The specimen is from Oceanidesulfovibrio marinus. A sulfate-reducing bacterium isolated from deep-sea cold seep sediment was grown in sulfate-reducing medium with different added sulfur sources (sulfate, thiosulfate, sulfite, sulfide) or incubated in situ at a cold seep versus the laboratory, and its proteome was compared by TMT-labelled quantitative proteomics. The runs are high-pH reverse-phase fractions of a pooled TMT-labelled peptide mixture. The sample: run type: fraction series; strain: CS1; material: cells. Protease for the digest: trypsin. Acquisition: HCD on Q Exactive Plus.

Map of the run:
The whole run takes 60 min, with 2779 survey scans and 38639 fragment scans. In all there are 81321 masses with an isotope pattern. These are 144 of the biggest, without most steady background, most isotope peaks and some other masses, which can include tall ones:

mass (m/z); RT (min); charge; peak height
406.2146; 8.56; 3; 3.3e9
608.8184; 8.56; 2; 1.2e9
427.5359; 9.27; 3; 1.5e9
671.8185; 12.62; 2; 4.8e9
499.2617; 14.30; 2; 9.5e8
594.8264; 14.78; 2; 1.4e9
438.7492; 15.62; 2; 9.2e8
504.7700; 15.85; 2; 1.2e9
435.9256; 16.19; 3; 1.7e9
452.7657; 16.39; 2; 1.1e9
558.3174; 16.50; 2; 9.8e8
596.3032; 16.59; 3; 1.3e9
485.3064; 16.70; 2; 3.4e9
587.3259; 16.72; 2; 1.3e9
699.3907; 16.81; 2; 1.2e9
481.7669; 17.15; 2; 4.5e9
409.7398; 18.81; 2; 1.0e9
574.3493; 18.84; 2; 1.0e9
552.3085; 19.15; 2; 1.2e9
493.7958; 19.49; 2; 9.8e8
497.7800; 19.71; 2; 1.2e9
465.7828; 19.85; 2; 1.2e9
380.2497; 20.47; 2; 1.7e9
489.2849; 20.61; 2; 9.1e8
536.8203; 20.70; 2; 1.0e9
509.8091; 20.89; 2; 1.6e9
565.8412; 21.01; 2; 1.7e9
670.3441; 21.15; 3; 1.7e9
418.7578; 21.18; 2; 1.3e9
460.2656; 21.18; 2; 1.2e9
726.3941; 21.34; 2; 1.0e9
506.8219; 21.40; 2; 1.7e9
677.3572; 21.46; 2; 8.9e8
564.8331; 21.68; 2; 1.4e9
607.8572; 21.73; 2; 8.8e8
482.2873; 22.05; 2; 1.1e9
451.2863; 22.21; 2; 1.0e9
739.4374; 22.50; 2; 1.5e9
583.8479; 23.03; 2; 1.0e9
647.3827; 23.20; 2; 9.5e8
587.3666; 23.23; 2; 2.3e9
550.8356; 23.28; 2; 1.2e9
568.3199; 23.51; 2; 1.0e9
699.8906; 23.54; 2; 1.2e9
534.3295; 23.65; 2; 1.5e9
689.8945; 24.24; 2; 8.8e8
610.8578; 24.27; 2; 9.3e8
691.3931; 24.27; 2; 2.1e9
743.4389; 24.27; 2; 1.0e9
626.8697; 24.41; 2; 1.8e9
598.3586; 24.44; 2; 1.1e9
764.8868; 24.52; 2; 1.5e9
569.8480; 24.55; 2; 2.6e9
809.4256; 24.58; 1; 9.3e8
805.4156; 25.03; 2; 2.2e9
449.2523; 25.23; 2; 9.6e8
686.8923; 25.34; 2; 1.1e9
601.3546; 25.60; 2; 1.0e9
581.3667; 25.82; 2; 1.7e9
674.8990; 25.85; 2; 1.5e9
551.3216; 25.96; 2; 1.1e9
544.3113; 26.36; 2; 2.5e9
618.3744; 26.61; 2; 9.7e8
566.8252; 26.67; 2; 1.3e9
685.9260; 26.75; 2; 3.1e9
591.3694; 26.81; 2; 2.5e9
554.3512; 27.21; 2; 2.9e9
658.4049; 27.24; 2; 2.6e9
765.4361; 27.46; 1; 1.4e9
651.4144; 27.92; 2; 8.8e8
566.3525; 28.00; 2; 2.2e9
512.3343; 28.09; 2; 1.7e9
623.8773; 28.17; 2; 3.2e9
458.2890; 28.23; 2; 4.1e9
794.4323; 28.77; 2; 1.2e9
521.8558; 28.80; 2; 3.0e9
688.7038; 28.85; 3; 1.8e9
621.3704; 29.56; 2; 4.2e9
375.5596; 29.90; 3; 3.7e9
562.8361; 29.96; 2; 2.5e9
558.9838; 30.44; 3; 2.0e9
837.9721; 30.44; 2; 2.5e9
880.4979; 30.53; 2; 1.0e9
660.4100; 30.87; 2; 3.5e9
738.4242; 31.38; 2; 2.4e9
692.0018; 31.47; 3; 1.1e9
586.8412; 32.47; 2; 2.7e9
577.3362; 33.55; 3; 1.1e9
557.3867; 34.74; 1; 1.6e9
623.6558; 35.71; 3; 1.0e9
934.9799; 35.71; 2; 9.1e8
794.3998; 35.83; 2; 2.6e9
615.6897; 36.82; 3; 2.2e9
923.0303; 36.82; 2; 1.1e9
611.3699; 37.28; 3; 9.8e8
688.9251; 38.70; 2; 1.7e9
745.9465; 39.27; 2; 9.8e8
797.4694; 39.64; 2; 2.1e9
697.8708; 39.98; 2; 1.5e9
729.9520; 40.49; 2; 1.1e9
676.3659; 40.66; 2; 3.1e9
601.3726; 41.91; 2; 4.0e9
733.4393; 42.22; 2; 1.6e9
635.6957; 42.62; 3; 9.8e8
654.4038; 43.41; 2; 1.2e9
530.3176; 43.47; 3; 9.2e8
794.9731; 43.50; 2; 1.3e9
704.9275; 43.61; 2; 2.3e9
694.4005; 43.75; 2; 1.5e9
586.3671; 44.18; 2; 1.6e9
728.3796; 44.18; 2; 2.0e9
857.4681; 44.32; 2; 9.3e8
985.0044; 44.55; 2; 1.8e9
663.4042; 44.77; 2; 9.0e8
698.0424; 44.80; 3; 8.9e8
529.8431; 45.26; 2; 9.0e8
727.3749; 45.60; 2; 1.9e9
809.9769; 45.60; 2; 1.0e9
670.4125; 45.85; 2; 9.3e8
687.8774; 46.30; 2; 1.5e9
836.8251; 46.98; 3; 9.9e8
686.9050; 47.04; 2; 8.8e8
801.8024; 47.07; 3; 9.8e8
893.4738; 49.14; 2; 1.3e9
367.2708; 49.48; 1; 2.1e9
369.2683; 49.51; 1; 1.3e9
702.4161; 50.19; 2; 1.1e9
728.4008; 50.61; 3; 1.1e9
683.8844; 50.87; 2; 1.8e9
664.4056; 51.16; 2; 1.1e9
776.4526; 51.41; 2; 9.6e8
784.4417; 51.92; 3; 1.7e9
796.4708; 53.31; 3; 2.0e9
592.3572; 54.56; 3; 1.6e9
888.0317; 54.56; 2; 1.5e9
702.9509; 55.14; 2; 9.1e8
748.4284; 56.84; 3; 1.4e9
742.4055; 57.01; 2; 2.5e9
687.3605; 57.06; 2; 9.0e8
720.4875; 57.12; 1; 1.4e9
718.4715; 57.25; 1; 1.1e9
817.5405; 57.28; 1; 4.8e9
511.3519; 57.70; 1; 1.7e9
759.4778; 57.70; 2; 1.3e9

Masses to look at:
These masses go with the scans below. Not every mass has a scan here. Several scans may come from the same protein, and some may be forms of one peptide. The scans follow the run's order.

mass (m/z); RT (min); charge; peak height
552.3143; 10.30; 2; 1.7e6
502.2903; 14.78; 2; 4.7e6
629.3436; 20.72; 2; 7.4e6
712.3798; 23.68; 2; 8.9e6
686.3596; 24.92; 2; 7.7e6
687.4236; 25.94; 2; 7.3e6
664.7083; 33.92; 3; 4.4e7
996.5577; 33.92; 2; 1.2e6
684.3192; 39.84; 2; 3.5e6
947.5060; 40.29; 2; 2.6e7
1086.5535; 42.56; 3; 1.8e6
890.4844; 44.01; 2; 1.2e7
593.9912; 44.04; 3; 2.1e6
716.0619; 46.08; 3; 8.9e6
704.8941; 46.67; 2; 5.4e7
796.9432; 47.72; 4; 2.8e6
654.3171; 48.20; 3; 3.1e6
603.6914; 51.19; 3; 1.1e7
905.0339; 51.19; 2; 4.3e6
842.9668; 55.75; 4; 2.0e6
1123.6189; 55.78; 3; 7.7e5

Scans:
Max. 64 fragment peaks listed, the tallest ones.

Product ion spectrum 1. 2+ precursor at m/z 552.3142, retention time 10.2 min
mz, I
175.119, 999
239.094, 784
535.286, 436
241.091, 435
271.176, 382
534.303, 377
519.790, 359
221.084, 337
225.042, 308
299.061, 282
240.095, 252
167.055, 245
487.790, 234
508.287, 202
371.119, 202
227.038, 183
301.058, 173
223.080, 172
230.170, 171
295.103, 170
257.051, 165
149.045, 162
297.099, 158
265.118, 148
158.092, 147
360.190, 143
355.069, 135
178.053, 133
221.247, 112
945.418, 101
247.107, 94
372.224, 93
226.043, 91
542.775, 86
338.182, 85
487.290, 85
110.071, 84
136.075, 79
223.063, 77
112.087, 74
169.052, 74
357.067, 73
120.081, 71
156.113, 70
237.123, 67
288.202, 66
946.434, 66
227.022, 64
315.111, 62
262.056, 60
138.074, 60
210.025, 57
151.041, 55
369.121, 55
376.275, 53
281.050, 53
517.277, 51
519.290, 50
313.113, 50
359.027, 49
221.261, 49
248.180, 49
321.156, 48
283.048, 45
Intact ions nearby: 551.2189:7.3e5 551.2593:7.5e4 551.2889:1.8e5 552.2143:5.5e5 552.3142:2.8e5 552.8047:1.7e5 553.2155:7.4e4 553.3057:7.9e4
Likeliest peptide: not identified

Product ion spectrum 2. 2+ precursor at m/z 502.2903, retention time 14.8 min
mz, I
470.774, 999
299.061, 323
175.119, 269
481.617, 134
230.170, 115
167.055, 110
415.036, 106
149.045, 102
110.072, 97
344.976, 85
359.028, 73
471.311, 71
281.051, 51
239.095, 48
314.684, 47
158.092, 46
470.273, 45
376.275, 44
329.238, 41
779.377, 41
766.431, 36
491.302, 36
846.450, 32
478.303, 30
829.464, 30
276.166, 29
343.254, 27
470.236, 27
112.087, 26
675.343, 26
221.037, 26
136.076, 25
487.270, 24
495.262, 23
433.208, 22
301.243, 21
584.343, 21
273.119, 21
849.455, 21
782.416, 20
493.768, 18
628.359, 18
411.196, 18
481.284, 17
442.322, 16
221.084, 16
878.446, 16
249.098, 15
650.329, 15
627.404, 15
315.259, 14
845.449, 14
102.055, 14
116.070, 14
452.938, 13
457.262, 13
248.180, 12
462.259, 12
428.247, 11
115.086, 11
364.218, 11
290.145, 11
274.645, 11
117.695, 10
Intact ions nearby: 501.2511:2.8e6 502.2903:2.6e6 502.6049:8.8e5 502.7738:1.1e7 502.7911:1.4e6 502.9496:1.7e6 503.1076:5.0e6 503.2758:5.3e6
Likeliest peptide: (+229.16)-VLGQSDR - highly likely
Labelled peaks: 175.119 y1 | 290.145 y2 | 675.343 y6 | 329.238 b1 | 442.322 b2 | 627.404 b4 | 829.464 b6 | 158.092 y1-17 | 273.119 y2-17 | 301.243 a1 | 112.087 Imm-R-17 | 230.170 intact tag

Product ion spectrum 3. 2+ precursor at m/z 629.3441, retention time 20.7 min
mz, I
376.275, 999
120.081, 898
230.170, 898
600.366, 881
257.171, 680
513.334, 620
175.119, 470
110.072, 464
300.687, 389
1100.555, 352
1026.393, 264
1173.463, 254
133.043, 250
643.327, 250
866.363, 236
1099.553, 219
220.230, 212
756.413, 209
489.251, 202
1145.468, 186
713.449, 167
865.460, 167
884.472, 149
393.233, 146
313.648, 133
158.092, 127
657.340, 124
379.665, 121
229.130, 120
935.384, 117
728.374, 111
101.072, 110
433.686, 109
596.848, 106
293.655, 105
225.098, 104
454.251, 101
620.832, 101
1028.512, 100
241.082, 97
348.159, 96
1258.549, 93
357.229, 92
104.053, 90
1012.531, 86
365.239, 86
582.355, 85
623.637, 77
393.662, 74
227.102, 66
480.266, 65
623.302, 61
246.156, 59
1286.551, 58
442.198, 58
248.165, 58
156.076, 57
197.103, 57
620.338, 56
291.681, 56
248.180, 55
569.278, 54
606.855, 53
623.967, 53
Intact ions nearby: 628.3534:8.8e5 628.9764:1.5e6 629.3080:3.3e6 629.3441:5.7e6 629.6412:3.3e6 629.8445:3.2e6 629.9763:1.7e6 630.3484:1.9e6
Likeliest peptide: (+229.16)-YSYIQQAR - almost certain
Labelled peaks: 175.119 y1 | 246.156 y2 | 865.460 y7 | 393.233 b1 | 480.266 b2 | 643.327 b3 | 756.413 b4 | 884.472 b5 | 1012.531 b6 | 158.092 y1-17 | 229.130 y2-17 | 365.239 a1 | 620.338 precursor-18^2+ | 620.832 precursor-17^2+ | 101.072 Imm-Q | 230.170 intact tag

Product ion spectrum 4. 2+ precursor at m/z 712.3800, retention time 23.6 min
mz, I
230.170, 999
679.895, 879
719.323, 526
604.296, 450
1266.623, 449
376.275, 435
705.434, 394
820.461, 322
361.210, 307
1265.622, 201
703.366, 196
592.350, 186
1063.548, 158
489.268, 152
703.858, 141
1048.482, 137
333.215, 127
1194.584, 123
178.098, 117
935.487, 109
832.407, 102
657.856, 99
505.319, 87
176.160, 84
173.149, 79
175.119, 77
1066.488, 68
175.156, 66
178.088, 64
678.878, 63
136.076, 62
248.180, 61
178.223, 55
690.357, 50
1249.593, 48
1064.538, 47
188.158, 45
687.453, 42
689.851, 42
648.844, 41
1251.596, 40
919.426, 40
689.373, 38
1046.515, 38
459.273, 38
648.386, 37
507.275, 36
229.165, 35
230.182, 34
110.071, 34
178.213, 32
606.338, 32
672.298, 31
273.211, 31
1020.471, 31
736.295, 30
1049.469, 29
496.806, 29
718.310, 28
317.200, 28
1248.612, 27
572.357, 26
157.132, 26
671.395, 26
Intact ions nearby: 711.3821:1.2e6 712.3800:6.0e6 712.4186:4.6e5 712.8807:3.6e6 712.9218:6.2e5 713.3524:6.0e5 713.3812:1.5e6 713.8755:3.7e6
Likeliest peptide: (+229.16)-MQDDLSEK(+229.16) - almost certain
Labelled peaks: 376.275 y1 | 505.319 y2 | 592.350 y3 | 705.434 y4 | 820.461 y5 | 935.487 y6 | 1063.548 y7 | 361.210 b1 | 489.268 b2 | 604.296 b3 | 719.323 b4 | 832.407 b5 | 1048.482 b7 | 1046.515 y7-17 | 333.215 a1 | 703.366 precursor-18^2+ | 703.858 precursor-17^2+ | 230.170 intact tag

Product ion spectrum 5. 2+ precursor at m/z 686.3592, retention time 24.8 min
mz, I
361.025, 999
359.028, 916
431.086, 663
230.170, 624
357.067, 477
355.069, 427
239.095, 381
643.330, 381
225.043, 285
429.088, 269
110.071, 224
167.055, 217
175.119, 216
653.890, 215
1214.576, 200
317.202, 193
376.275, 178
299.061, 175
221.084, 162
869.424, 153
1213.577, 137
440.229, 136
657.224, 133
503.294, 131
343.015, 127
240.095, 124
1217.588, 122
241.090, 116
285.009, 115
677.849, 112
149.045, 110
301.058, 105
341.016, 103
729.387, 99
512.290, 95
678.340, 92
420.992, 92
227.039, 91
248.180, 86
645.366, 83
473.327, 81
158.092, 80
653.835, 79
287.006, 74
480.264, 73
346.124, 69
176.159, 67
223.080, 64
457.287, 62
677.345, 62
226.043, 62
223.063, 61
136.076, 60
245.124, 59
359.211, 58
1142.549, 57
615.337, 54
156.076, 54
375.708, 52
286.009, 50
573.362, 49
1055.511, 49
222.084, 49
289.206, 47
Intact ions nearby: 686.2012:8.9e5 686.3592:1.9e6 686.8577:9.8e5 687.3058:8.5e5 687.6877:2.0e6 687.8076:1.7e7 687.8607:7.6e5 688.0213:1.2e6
Likeliest peptide: (+229.16)-SYYPELQSR - almost certain
Labelled peaks: 175.119 y1 | 503.294 y4 | 729.387 y6 | 1055.511 y8 | 317.202 b1 | 480.264 b2 | 643.330 b3 | 869.424 b5 | 158.092 y1-17 | 245.124 y2-17 | 289.206 a1 | 615.337 a3 | 677.849 precursor-17^2+ | 136.076 Imm-Y | 230.170 intact tag

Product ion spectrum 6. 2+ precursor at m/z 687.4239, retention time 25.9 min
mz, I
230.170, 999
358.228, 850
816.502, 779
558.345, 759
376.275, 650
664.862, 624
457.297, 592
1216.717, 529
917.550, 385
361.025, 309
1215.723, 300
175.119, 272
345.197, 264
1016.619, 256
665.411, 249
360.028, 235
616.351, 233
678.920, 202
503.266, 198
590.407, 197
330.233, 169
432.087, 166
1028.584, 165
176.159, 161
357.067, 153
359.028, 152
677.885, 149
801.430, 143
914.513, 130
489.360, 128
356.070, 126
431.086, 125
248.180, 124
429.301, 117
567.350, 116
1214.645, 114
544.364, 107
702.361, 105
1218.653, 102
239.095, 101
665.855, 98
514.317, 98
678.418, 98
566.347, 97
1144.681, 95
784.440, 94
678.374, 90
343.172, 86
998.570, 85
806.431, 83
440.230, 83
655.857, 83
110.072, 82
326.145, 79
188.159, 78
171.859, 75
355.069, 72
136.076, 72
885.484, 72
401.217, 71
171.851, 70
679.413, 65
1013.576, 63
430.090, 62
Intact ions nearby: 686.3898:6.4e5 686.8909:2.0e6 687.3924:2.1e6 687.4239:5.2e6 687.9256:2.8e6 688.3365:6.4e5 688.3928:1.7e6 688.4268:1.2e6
Likeliest peptide: (+229.16)-QVTPETIK(+229.16) - almost certain
Labelled peaks: 376.275 y1 | 489.360 y2 | 590.407 y3 | 816.502 y5 | 917.550 y6 | 1016.619 y7 | 358.228 b1 | 457.297 b2 | 558.345 b3 | 784.440 b5 | 885.484 b6 | 998.570 b7 | 330.233 a1 | 429.301 a2 | 678.418 precursor-18^2+ | 230.170 intact tag

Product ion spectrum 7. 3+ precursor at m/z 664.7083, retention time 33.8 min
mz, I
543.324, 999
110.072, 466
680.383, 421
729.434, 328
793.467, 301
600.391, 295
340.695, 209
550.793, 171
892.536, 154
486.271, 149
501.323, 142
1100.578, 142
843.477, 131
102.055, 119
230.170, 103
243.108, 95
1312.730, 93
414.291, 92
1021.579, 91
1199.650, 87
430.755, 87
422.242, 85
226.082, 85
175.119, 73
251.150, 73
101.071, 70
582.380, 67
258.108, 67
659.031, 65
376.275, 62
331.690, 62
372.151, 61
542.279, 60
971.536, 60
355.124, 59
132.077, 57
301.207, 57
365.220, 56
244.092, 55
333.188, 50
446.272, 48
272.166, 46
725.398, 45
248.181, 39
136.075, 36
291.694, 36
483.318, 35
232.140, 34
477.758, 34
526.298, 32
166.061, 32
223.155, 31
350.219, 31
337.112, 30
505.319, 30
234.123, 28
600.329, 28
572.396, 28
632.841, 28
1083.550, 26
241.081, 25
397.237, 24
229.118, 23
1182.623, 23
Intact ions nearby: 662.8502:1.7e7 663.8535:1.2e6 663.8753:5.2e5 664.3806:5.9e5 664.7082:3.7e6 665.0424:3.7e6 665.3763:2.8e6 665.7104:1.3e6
Likeliest peptide: (+229.16)-ALSVENQEVIHPLTGR - almost certain
Labelled peaks: 175.119 y1 | 232.140 y2 | 333.188 y3 | 446.272 y4 | 543.324 y5 | 272.166 y5^2+ | 680.383 y6 | 340.695 y6^2+ | 793.467 y7 | 397.237 y7^2+ | 892.536 y8 | 1021.579 y9 | 301.207 b1 | 414.291 b2 | 501.323 b3 | 600.391 b4 | 729.434 b5 | 843.477 b6 | 971.536 b7 | 1100.578 b8 | 1199.650 b9 | 1312.730 b10 | 725.398 b11^2+ | 526.298 y5-17 | 331.690 y6-18^2+ | 483.318 b3-18 | 582.380 b4-18 | 1083.550 b8-17 | 1182.623 b9-17 | 572.396 a4 | 659.031 precursor-17^3+ | 223.155 int. IH-28 | 226.082 int. EN-18 | 229.118 int. VE | 243.108 int. NQ | 244.092 int. EN | 251.150 int. IH | 258.108 int. QE | 350.219 int. VIH | 372.151 int. ENQ | 101.071 Imm-Q | 102.055 Imm-E | 110.072 Imm-H | 230.170 intact tag

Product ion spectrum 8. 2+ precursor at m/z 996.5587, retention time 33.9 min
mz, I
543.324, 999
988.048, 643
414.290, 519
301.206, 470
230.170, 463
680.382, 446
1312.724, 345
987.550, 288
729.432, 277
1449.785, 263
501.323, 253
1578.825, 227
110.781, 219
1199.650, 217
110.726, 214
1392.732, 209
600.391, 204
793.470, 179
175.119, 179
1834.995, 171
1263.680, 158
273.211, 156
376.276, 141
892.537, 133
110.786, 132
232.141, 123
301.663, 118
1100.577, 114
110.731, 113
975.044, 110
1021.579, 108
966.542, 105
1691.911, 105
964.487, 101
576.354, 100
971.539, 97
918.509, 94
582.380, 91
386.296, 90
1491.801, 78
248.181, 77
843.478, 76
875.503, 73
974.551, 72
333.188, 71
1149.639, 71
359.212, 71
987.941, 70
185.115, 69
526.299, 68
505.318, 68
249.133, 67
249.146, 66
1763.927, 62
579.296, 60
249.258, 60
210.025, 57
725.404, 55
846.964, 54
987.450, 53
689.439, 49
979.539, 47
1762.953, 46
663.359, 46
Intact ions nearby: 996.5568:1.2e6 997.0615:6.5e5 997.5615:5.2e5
Same neutral mass as scan 7, in a different charge state and at about the same time. Recurring here: that scan's y1, y2, y3, y5, y6, y7, y8 and y9.
Likeliest peptide: (+229.16)-ALSVENQEVIHPLTGR - almost certain
Labelled peaks: 175.119 y1 | 232.141 y2 | 333.188 y3 | 543.324 y5 | 680.382 y6 | 793.470 y7 | 892.537 y8 | 1021.579 y9 | 1149.639 y10 | 1263.680 y11 | 1392.732 y12 | 1491.801 y13 | 1578.825 y14 | 1691.911 y15 | 301.206 b1 | 414.290 b2 | 501.323 b3 | 600.391 b4 | 729.432 b5 | 843.478 b6 | 971.539 b7 | 1100.577 b8 | 1199.650 b9 | 1312.724 b10 | 1449.785 b11 | 725.404 b11^2+ | 526.299 y5-17 | 663.359 y6-17 | 875.503 y8-17 | 582.380 b4-18 | 273.211 a1 | 386.296 a2 | 987.550 precursor-18^2+ | 988.048 precursor-17^2+ | 230.170 intact tag

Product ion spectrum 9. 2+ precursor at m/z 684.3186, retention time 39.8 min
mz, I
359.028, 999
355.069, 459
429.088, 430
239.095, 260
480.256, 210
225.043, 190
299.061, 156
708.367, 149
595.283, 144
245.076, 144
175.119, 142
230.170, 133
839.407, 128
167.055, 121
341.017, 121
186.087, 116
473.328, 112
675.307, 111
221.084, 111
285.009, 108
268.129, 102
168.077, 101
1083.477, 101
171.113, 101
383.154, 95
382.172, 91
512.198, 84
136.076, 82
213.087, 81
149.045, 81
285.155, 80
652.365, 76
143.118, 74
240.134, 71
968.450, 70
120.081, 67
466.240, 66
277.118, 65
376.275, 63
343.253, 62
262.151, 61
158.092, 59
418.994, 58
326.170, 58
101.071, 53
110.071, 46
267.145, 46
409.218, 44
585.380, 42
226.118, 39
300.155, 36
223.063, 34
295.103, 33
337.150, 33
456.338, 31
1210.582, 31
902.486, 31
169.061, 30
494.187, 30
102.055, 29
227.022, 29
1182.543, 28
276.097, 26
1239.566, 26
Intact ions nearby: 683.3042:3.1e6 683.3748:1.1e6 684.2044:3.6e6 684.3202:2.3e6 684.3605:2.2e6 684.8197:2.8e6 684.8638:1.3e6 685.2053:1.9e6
Likeliest peptide: QGVDEMLDAFSR - almost certain
Labelled peaks: 175.119 y1 | 262.151 y2 | 409.218 y3 | 480.256 y4 | 595.283 y5 | 708.367 y6 | 839.407 y7 | 968.450 y8 | 1083.477 y9 | 1182.543 y10 | 1239.566 y11 | 186.087 b2 | 285.155 b3 | 168.077 b2-18 | 169.061 b2-17 | 267.145 b3-18 | 268.129 b3-17 | 382.172 b4-18 | 383.154 b4-17 | 512.198 b5-17 | 101.071 a1 | 158.092 a2 | 675.307 precursor-18^2+ | 300.155 int. LDA | 102.055 Imm-E | 120.081 Imm-F

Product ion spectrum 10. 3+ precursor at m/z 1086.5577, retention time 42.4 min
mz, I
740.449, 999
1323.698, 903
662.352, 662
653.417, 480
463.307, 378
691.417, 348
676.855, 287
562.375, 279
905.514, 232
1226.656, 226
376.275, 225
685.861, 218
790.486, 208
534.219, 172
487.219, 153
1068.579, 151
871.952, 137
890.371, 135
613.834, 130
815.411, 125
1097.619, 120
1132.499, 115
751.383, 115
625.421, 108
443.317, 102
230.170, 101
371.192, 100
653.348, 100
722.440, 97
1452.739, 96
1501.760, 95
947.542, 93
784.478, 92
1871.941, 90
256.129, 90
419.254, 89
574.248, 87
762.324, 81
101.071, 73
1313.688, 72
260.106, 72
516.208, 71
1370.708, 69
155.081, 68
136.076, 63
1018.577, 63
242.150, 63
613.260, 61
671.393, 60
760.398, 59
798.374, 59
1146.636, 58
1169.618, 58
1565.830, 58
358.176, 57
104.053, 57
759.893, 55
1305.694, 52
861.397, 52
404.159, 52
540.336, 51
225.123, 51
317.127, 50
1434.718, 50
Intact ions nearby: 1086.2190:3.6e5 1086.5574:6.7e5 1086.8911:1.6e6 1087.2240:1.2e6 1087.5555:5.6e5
Likeliest peptide: unknown

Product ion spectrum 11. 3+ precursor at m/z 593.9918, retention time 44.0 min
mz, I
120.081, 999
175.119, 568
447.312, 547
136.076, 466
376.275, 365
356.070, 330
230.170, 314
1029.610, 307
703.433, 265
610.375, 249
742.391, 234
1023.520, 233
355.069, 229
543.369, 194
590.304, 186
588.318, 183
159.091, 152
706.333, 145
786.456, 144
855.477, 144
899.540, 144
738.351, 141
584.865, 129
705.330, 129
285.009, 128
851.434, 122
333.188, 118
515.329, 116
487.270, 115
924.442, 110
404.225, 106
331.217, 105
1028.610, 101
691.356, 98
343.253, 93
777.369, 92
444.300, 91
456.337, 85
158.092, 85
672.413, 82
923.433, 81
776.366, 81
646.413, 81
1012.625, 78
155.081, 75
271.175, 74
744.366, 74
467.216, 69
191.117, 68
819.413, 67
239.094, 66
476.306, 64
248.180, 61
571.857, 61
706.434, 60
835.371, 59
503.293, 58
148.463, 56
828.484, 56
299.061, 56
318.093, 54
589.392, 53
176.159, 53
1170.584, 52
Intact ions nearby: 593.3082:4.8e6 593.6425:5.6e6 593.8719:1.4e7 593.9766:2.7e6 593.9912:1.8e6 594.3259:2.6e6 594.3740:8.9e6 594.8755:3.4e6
Likeliest peptide: (+229.16)-IISYSDDFYAK(+229.16) - almost certain
Labelled peaks: 376.275 y1 | 447.312 y2 | 610.375 y3 | 343.253 b1 | 456.337 b2 | 543.369 b3 | 706.434 b4 | 1023.520 b7 | 1170.584 b8 | 588.318 precursor-17^3+ | 318.093 int. SDD | 120.081 Imm-F | 136.076 Imm-Y | 230.170 intact tag
Likely also present: (+229.16)-QETPGIFADWAASR, 3+, precursor 593.31. Ions: 175.119 y1 | 333.188 y3 | 404.225 y4 | 487.270 b2 | 590.304 y5 | 705.330 y6 | 742.391 b5 | 776.366 y7 | 855.477 b6 | 923.433 y8

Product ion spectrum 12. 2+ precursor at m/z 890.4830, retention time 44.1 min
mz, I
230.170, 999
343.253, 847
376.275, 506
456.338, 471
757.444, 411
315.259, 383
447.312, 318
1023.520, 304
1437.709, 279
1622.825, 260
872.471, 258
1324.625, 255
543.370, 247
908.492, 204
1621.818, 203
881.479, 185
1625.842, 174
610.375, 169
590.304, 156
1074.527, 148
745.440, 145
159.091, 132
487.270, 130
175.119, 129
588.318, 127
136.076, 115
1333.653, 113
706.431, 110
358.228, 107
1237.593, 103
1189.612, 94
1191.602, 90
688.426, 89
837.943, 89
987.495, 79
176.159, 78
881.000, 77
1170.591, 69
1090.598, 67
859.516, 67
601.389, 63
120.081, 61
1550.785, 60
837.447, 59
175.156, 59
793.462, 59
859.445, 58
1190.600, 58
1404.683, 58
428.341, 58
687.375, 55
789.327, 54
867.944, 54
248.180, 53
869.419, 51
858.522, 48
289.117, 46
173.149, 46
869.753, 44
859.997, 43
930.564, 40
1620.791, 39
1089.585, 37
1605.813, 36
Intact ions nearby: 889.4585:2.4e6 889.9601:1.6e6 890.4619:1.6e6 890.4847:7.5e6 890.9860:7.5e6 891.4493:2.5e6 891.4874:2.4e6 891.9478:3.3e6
The same neutral mass as scan 11, at another charge and at about the same time. Recurring here: scan 11's b2, b3, b4, b7, b8, y1, y2 and y3.
Likeliest peptide: (+229.16)-IISYSDDFYAK(+229.16) - almost certain
Labelled peaks: 376.275 y1 | 447.312 y2 | 610.375 y3 | 757.444 y4 | 872.471 y5 | 987.495 y6 | 1074.527 y7 | 1237.593 y8 | 1324.625 y9 | 1437.709 y10 | 343.253 b1 | 456.338 b2 | 543.370 b3 | 706.431 b4 | 793.462 b5 | 908.492 b6 | 1023.520 b7 | 1170.591 b8 | 1333.653 b9 | 1404.683 b10 | 688.426 b4-18 | 315.259 a1 | 428.341 a2 | 881.479 precursor-18^2+ | 120.081 Imm-F | 136.076 Imm-Y | 230.170 intact tag

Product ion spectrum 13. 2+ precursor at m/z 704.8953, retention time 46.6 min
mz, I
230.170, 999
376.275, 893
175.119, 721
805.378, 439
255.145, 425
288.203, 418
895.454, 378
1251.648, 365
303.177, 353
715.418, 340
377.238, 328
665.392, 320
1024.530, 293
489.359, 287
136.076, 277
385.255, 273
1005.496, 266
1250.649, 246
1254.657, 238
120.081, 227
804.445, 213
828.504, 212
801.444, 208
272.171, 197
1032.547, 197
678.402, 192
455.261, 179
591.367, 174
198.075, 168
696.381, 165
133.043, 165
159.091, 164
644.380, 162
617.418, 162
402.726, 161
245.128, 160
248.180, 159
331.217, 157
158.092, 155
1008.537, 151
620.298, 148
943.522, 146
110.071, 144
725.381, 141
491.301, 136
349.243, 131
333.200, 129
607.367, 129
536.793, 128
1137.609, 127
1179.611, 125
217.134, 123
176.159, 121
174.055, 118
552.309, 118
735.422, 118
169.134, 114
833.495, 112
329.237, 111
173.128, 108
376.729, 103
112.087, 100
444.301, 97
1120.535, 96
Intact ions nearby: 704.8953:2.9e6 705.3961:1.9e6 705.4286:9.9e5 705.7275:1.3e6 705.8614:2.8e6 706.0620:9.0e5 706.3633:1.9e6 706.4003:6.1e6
Likeliest peptide: (+229.16)-FFSNIGELPR - more likely than not
Labelled peaks: 175.119 y1 | 272.171 y2 | 385.255 y3 | 1032.547 y9 | 377.238 b1 | 725.381 b4 | 1024.530 b7 | 1137.609 b8 | 158.092 y1-17 | 255.145 y2-17 | 349.243 a1 | 696.381 precursor-17^2+ | 112.087 Imm-R-17 | 120.081 Imm-F | 230.170 intact tag

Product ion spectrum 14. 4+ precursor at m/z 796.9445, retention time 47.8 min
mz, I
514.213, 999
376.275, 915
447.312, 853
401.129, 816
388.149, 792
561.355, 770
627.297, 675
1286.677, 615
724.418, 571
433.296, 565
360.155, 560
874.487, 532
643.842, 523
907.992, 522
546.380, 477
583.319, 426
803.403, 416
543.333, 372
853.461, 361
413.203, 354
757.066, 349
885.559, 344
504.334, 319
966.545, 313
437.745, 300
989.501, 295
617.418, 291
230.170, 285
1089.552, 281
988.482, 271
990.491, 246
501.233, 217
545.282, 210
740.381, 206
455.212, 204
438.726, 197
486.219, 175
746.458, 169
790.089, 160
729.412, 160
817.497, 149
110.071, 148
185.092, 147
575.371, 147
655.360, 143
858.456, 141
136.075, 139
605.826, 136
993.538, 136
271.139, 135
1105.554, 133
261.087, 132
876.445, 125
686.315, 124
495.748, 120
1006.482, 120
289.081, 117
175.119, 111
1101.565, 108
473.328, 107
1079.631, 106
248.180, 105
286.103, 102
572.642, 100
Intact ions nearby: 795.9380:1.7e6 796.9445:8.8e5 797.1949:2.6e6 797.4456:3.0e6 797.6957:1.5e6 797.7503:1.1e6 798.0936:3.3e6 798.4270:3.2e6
Likeliest peptide: (+229.16)-NTDAVLVMHVPTHAVPDLEVAEAVAK(+229.16) - highly likely
Labelled peaks: 376.275 y1 | 447.312 y2 | 546.380 y3 | 617.418 y4 | 746.458 y5 | 817.497 y6 | 605.826 b9^2+ | 655.360 b10^2+ | 858.456 b14^2+ | 572.642 b14^3+ | 907.992 b15^2+ | 757.066 b19^3+ | 790.089 b20^3+ | 455.212 int. PDLE | 110.071 Imm-H | 230.170 intact tag

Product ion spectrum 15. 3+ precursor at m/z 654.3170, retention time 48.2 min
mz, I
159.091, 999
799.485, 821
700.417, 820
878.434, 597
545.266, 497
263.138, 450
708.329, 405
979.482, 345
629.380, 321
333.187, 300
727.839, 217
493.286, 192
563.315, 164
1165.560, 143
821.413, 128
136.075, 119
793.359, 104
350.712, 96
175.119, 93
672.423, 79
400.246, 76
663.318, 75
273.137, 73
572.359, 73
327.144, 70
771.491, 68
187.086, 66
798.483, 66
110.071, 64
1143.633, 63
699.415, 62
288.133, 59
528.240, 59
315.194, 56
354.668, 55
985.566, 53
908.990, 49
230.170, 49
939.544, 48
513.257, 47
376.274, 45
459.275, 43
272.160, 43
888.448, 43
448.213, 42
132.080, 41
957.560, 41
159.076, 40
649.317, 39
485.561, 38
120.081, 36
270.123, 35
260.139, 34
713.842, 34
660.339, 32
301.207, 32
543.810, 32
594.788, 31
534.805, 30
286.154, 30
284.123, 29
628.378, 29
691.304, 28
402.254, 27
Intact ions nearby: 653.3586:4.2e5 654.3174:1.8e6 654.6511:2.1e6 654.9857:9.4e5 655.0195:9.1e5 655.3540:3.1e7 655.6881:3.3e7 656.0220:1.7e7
Likeliest peptide: (+229.16)-DVTDLDHYHEMLPF - more likely than not
Labelled peaks: 263.138 y2 | 660.339 b4 | 888.448 b6 | 513.257 b7^2+ | 594.788 b8^2+ | 663.318 b9^2+ | 727.839 b10^2+ | 793.359 b11^2+ | 528.240 y8-18^2+ | 110.071 Imm-H | 120.081 Imm-F | 136.075 Imm-Y | 230.170 intact tag

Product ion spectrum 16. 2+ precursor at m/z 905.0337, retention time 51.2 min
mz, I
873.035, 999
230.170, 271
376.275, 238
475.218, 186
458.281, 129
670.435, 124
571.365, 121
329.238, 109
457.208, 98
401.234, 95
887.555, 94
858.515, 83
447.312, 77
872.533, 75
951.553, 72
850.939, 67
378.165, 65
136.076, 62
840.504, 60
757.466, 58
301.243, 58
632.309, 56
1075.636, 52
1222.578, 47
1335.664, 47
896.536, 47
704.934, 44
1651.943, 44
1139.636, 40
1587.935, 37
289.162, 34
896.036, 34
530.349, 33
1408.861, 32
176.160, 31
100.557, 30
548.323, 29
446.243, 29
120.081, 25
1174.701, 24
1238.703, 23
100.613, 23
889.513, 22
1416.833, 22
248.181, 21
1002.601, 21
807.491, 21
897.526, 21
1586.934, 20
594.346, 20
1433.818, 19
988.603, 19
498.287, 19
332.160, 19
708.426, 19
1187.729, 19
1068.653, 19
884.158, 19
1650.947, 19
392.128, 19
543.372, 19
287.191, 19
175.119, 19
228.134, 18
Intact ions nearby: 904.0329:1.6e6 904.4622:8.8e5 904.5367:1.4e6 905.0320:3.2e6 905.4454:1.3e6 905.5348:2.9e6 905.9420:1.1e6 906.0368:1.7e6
Likeliest peptide: (+229.16)-VELVSTPLFM(+15.99)AK(+229.16) - almost certain
Labelled peaks: 376.275 y1 | 447.312 y2 | 594.346 y3 | 951.553 y6 | 1139.636 y8 | 1238.703 y9 | 329.238 b1 | 458.281 b2 | 571.365 b3 | 670.435 b4 | 757.466 b5 | 858.515 b6 | 1068.653 b8 | 530.349 y3-64 | 887.555 y6-64 | 988.603 y7-64 | 1075.636 y8-64 | 1174.701 y9-64 | 1416.833 y11-64 | 840.504 b6-18 | 301.243 a1 | 543.372 a3 | 873.035 precursor-64^2+ | 896.036 precursor-18^2+ | 120.081 Imm-F | 230.170 intact tag | 896.536 precursor-18^2+ isotope

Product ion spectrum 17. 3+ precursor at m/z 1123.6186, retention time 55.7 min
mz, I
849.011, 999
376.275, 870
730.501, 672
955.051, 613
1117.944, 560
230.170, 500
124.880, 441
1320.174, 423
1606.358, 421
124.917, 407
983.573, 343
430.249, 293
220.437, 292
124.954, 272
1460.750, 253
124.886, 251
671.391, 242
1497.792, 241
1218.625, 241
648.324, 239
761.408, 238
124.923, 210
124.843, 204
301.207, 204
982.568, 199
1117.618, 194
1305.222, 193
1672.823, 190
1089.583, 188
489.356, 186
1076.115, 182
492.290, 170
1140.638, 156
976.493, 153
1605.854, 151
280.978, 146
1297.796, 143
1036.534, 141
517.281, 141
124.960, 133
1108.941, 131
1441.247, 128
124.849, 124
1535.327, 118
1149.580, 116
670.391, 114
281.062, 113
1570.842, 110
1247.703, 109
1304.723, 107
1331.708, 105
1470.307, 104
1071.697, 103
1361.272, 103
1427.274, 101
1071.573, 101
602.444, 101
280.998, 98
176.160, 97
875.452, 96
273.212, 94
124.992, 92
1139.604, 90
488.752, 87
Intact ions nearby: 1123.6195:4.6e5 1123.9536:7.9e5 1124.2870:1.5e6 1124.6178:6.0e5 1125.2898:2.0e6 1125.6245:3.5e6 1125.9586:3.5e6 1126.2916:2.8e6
Likeliest peptide: (+229.16)-AESMLNTIEIEPDTAARPELIDQLIK(+229.16) - almost certain
Labelled peaks: 376.275 y1 | 489.356 y2 | 602.444 y3 | 730.501 y4 | 1071.697 y7 | 1297.796 y9 | 849.011 y13^2+ | 955.051 y15^2+ | 1076.115 y17^2+ | 1140.638 y18^2+ | 1247.703 y20^2+ | 1304.723 y21^2+ | 1361.272 y22^2+ | 1470.307 y24^2+ | 301.207 b1 | 430.249 b2 | 517.281 b3 | 648.324 b4 | 761.408 b5 | 875.452 b6 | 976.493 b7 | 1089.583 b8 | 1218.625 b9 | 1331.708 b10 | 1460.750 b11 | 1672.823 b13 | 1036.534 b17^2+ | 1149.580 b19^2+ | 1320.174 b22^2+ | 1071.573 b8-18 | 273.212 a1 | 1117.618 precursor-18^3+ | 1117.944 precursor-17^3+ | 230.170 intact tag | 1305.222 y21^2+ isotope

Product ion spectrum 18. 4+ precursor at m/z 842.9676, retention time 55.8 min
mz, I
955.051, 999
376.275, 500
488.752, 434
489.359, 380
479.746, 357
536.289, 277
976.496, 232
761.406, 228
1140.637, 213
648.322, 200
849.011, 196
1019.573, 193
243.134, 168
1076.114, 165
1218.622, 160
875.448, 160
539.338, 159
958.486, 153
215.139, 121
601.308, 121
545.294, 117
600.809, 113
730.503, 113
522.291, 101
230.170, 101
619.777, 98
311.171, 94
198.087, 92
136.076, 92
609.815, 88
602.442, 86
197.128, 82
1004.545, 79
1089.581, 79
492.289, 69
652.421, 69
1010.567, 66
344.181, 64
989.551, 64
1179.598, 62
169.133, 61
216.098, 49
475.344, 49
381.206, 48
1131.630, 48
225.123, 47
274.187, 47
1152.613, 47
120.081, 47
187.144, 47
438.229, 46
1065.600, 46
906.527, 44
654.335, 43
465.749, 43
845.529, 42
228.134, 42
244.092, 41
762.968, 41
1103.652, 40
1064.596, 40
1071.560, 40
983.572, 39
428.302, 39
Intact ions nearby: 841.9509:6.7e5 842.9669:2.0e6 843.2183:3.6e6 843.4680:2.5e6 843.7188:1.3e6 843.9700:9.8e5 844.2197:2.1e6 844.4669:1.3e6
The same neutral mass as scan 17, in a different charge state and at about the same time. Recurring here: scan 17's y1, y2, y3, y4, y13^2+, y15^2+, y17^2+ and y18^2+.
Likeliest peptide: (+229.16)-AESMLNTIEIEPDTAARPELIDQLIK(+229.16) - almost certain
Labelled peaks: 376.275 y1 | 489.359 y2 | 602.442 y3 | 730.503 y4 | 845.529 y5 | 762.968 y11^2+ | 849.011 y13^2+ | 906.527 y14^2+ | 955.051 y15^2+ | 1019.573 y16^2+ | 1076.114 y17^2+ | 1140.637 y18^2+ | 648.322 b4 | 761.406 b5 | 875.448 b6 | 976.496 b7 | 1089.581 b8 | 1218.622 b9 | 1010.567 y16-18^2+ | 1131.630 y18-18^2+ | 958.486 b7-18 | 1071.560 b8-18 | 187.144 int. TI-28 | 197.128 int. TI-18 | 198.087 int. NT-18 | 215.139 int. TI | 216.098 int. NT | 225.123 int. IE-18 | 228.134 int. LN | 243.134 int. IE | 244.092 int. DQ | 344.181 int. TIE | 230.170 intact tag

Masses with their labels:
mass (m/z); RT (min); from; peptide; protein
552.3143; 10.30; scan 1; unlabelled; -
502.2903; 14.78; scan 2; (+229.16)-VLGQSDR; Uncharacterized protein (A0A6P1ZM60)
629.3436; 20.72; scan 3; (+229.16)-YSYIQQAR; Uncharacterized protein (A0A6P1ZM60)
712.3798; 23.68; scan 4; (+229.16)-MQDDLSEK(+229.16); Uncharacterized protein (A0A6P1ZM60)
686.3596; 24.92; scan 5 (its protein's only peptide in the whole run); (+229.16)-SYYPELQSR; histidine kinase (A0A6P1ZEX1) (rests on one peptide)
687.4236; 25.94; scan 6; (+229.16)-QVTPETIK(+229.16); Transmembrane protein (Alph_Pro_TM) (A0ABX6NHS3)
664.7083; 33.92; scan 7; (+229.16)-ALSVENQEVIHPLTGR; Uncharacterized protein (A0A6P1ZM60)
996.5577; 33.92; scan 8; (+229.16)-ALSVENQEVIHPLTGR; Uncharacterized protein (A0A6P1ZM60)
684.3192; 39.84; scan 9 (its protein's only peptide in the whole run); QGVDEMLDAFSR; Uncharacterized protein (A0ABX6NJU7) (rests on one peptide)
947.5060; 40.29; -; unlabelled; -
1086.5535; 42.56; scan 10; unlabelled; -
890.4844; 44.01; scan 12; (+229.16)-IISYSDDFYAK(+229.16); Uncharacterized protein (A0A6P1ZM60)
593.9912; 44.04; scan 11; (+229.16)-IISYSDDFYAK(+229.16); Uncharacterized protein (A0A6P1ZM60)
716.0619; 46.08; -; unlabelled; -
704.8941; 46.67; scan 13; (+229.16)-FFSNIGELPR (uncertain); GNAT family N-acetyltransferase (A0A6P1ZJA2), if the peptide is right
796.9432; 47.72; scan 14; (+229.16)-NTDAVLVMHVPTHAVPDLEVAEAVAK(+229.16); GNAT family N-acetyltransferase (A0A6P1ZJA2)
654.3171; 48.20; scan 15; (+229.16)-DVTDLDHYHEMLPF (uncertain); Uncharacterized protein (A0A6P1ZM60), if the peptide is right
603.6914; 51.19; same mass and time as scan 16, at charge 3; (+229.16)-VELVSTPLFM(+15.99)AK(+229.16); Transmembrane protein (Alph_Pro_TM) (A0ABX6NHS3)
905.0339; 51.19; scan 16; (+229.16)-VELVSTPLFM(+15.99)AK(+229.16); Transmembrane protein (Alph_Pro_TM) (A0ABX6NHS3)
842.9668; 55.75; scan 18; (+229.16)-AESMLNTIEIEPDTAARPELIDQLIK(+229.16); Transmembrane protein (Alph_Pro_TM) (A0ABX6NHS3)
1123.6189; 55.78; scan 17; (+229.16)-AESMLNTIEIEPDTAARPELIDQLIK(+229.16); Transmembrane protein (Alph_Pro_TM) (A0ABX6NHS3)

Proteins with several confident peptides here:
- Scans 2, 3, 4, 7, 8, 11 and 12: 5 peptides of Uncharacterized protein (DQK91_06345, A0A6P1ZM60). These scans cover residues 141-148, 264-270, 341-356, 418-428 and 460-467 of its 581 residues. Scan 15 may belong here too.
- Scans 6, 16, 17 and 18: 3 peptides of Transmembrane protein (Alph_Pro_TM) (E8L03_12550, A0ABX6NHS3). These scans cover residues 29-36, 117-142 and 206-217 of its 252 residues.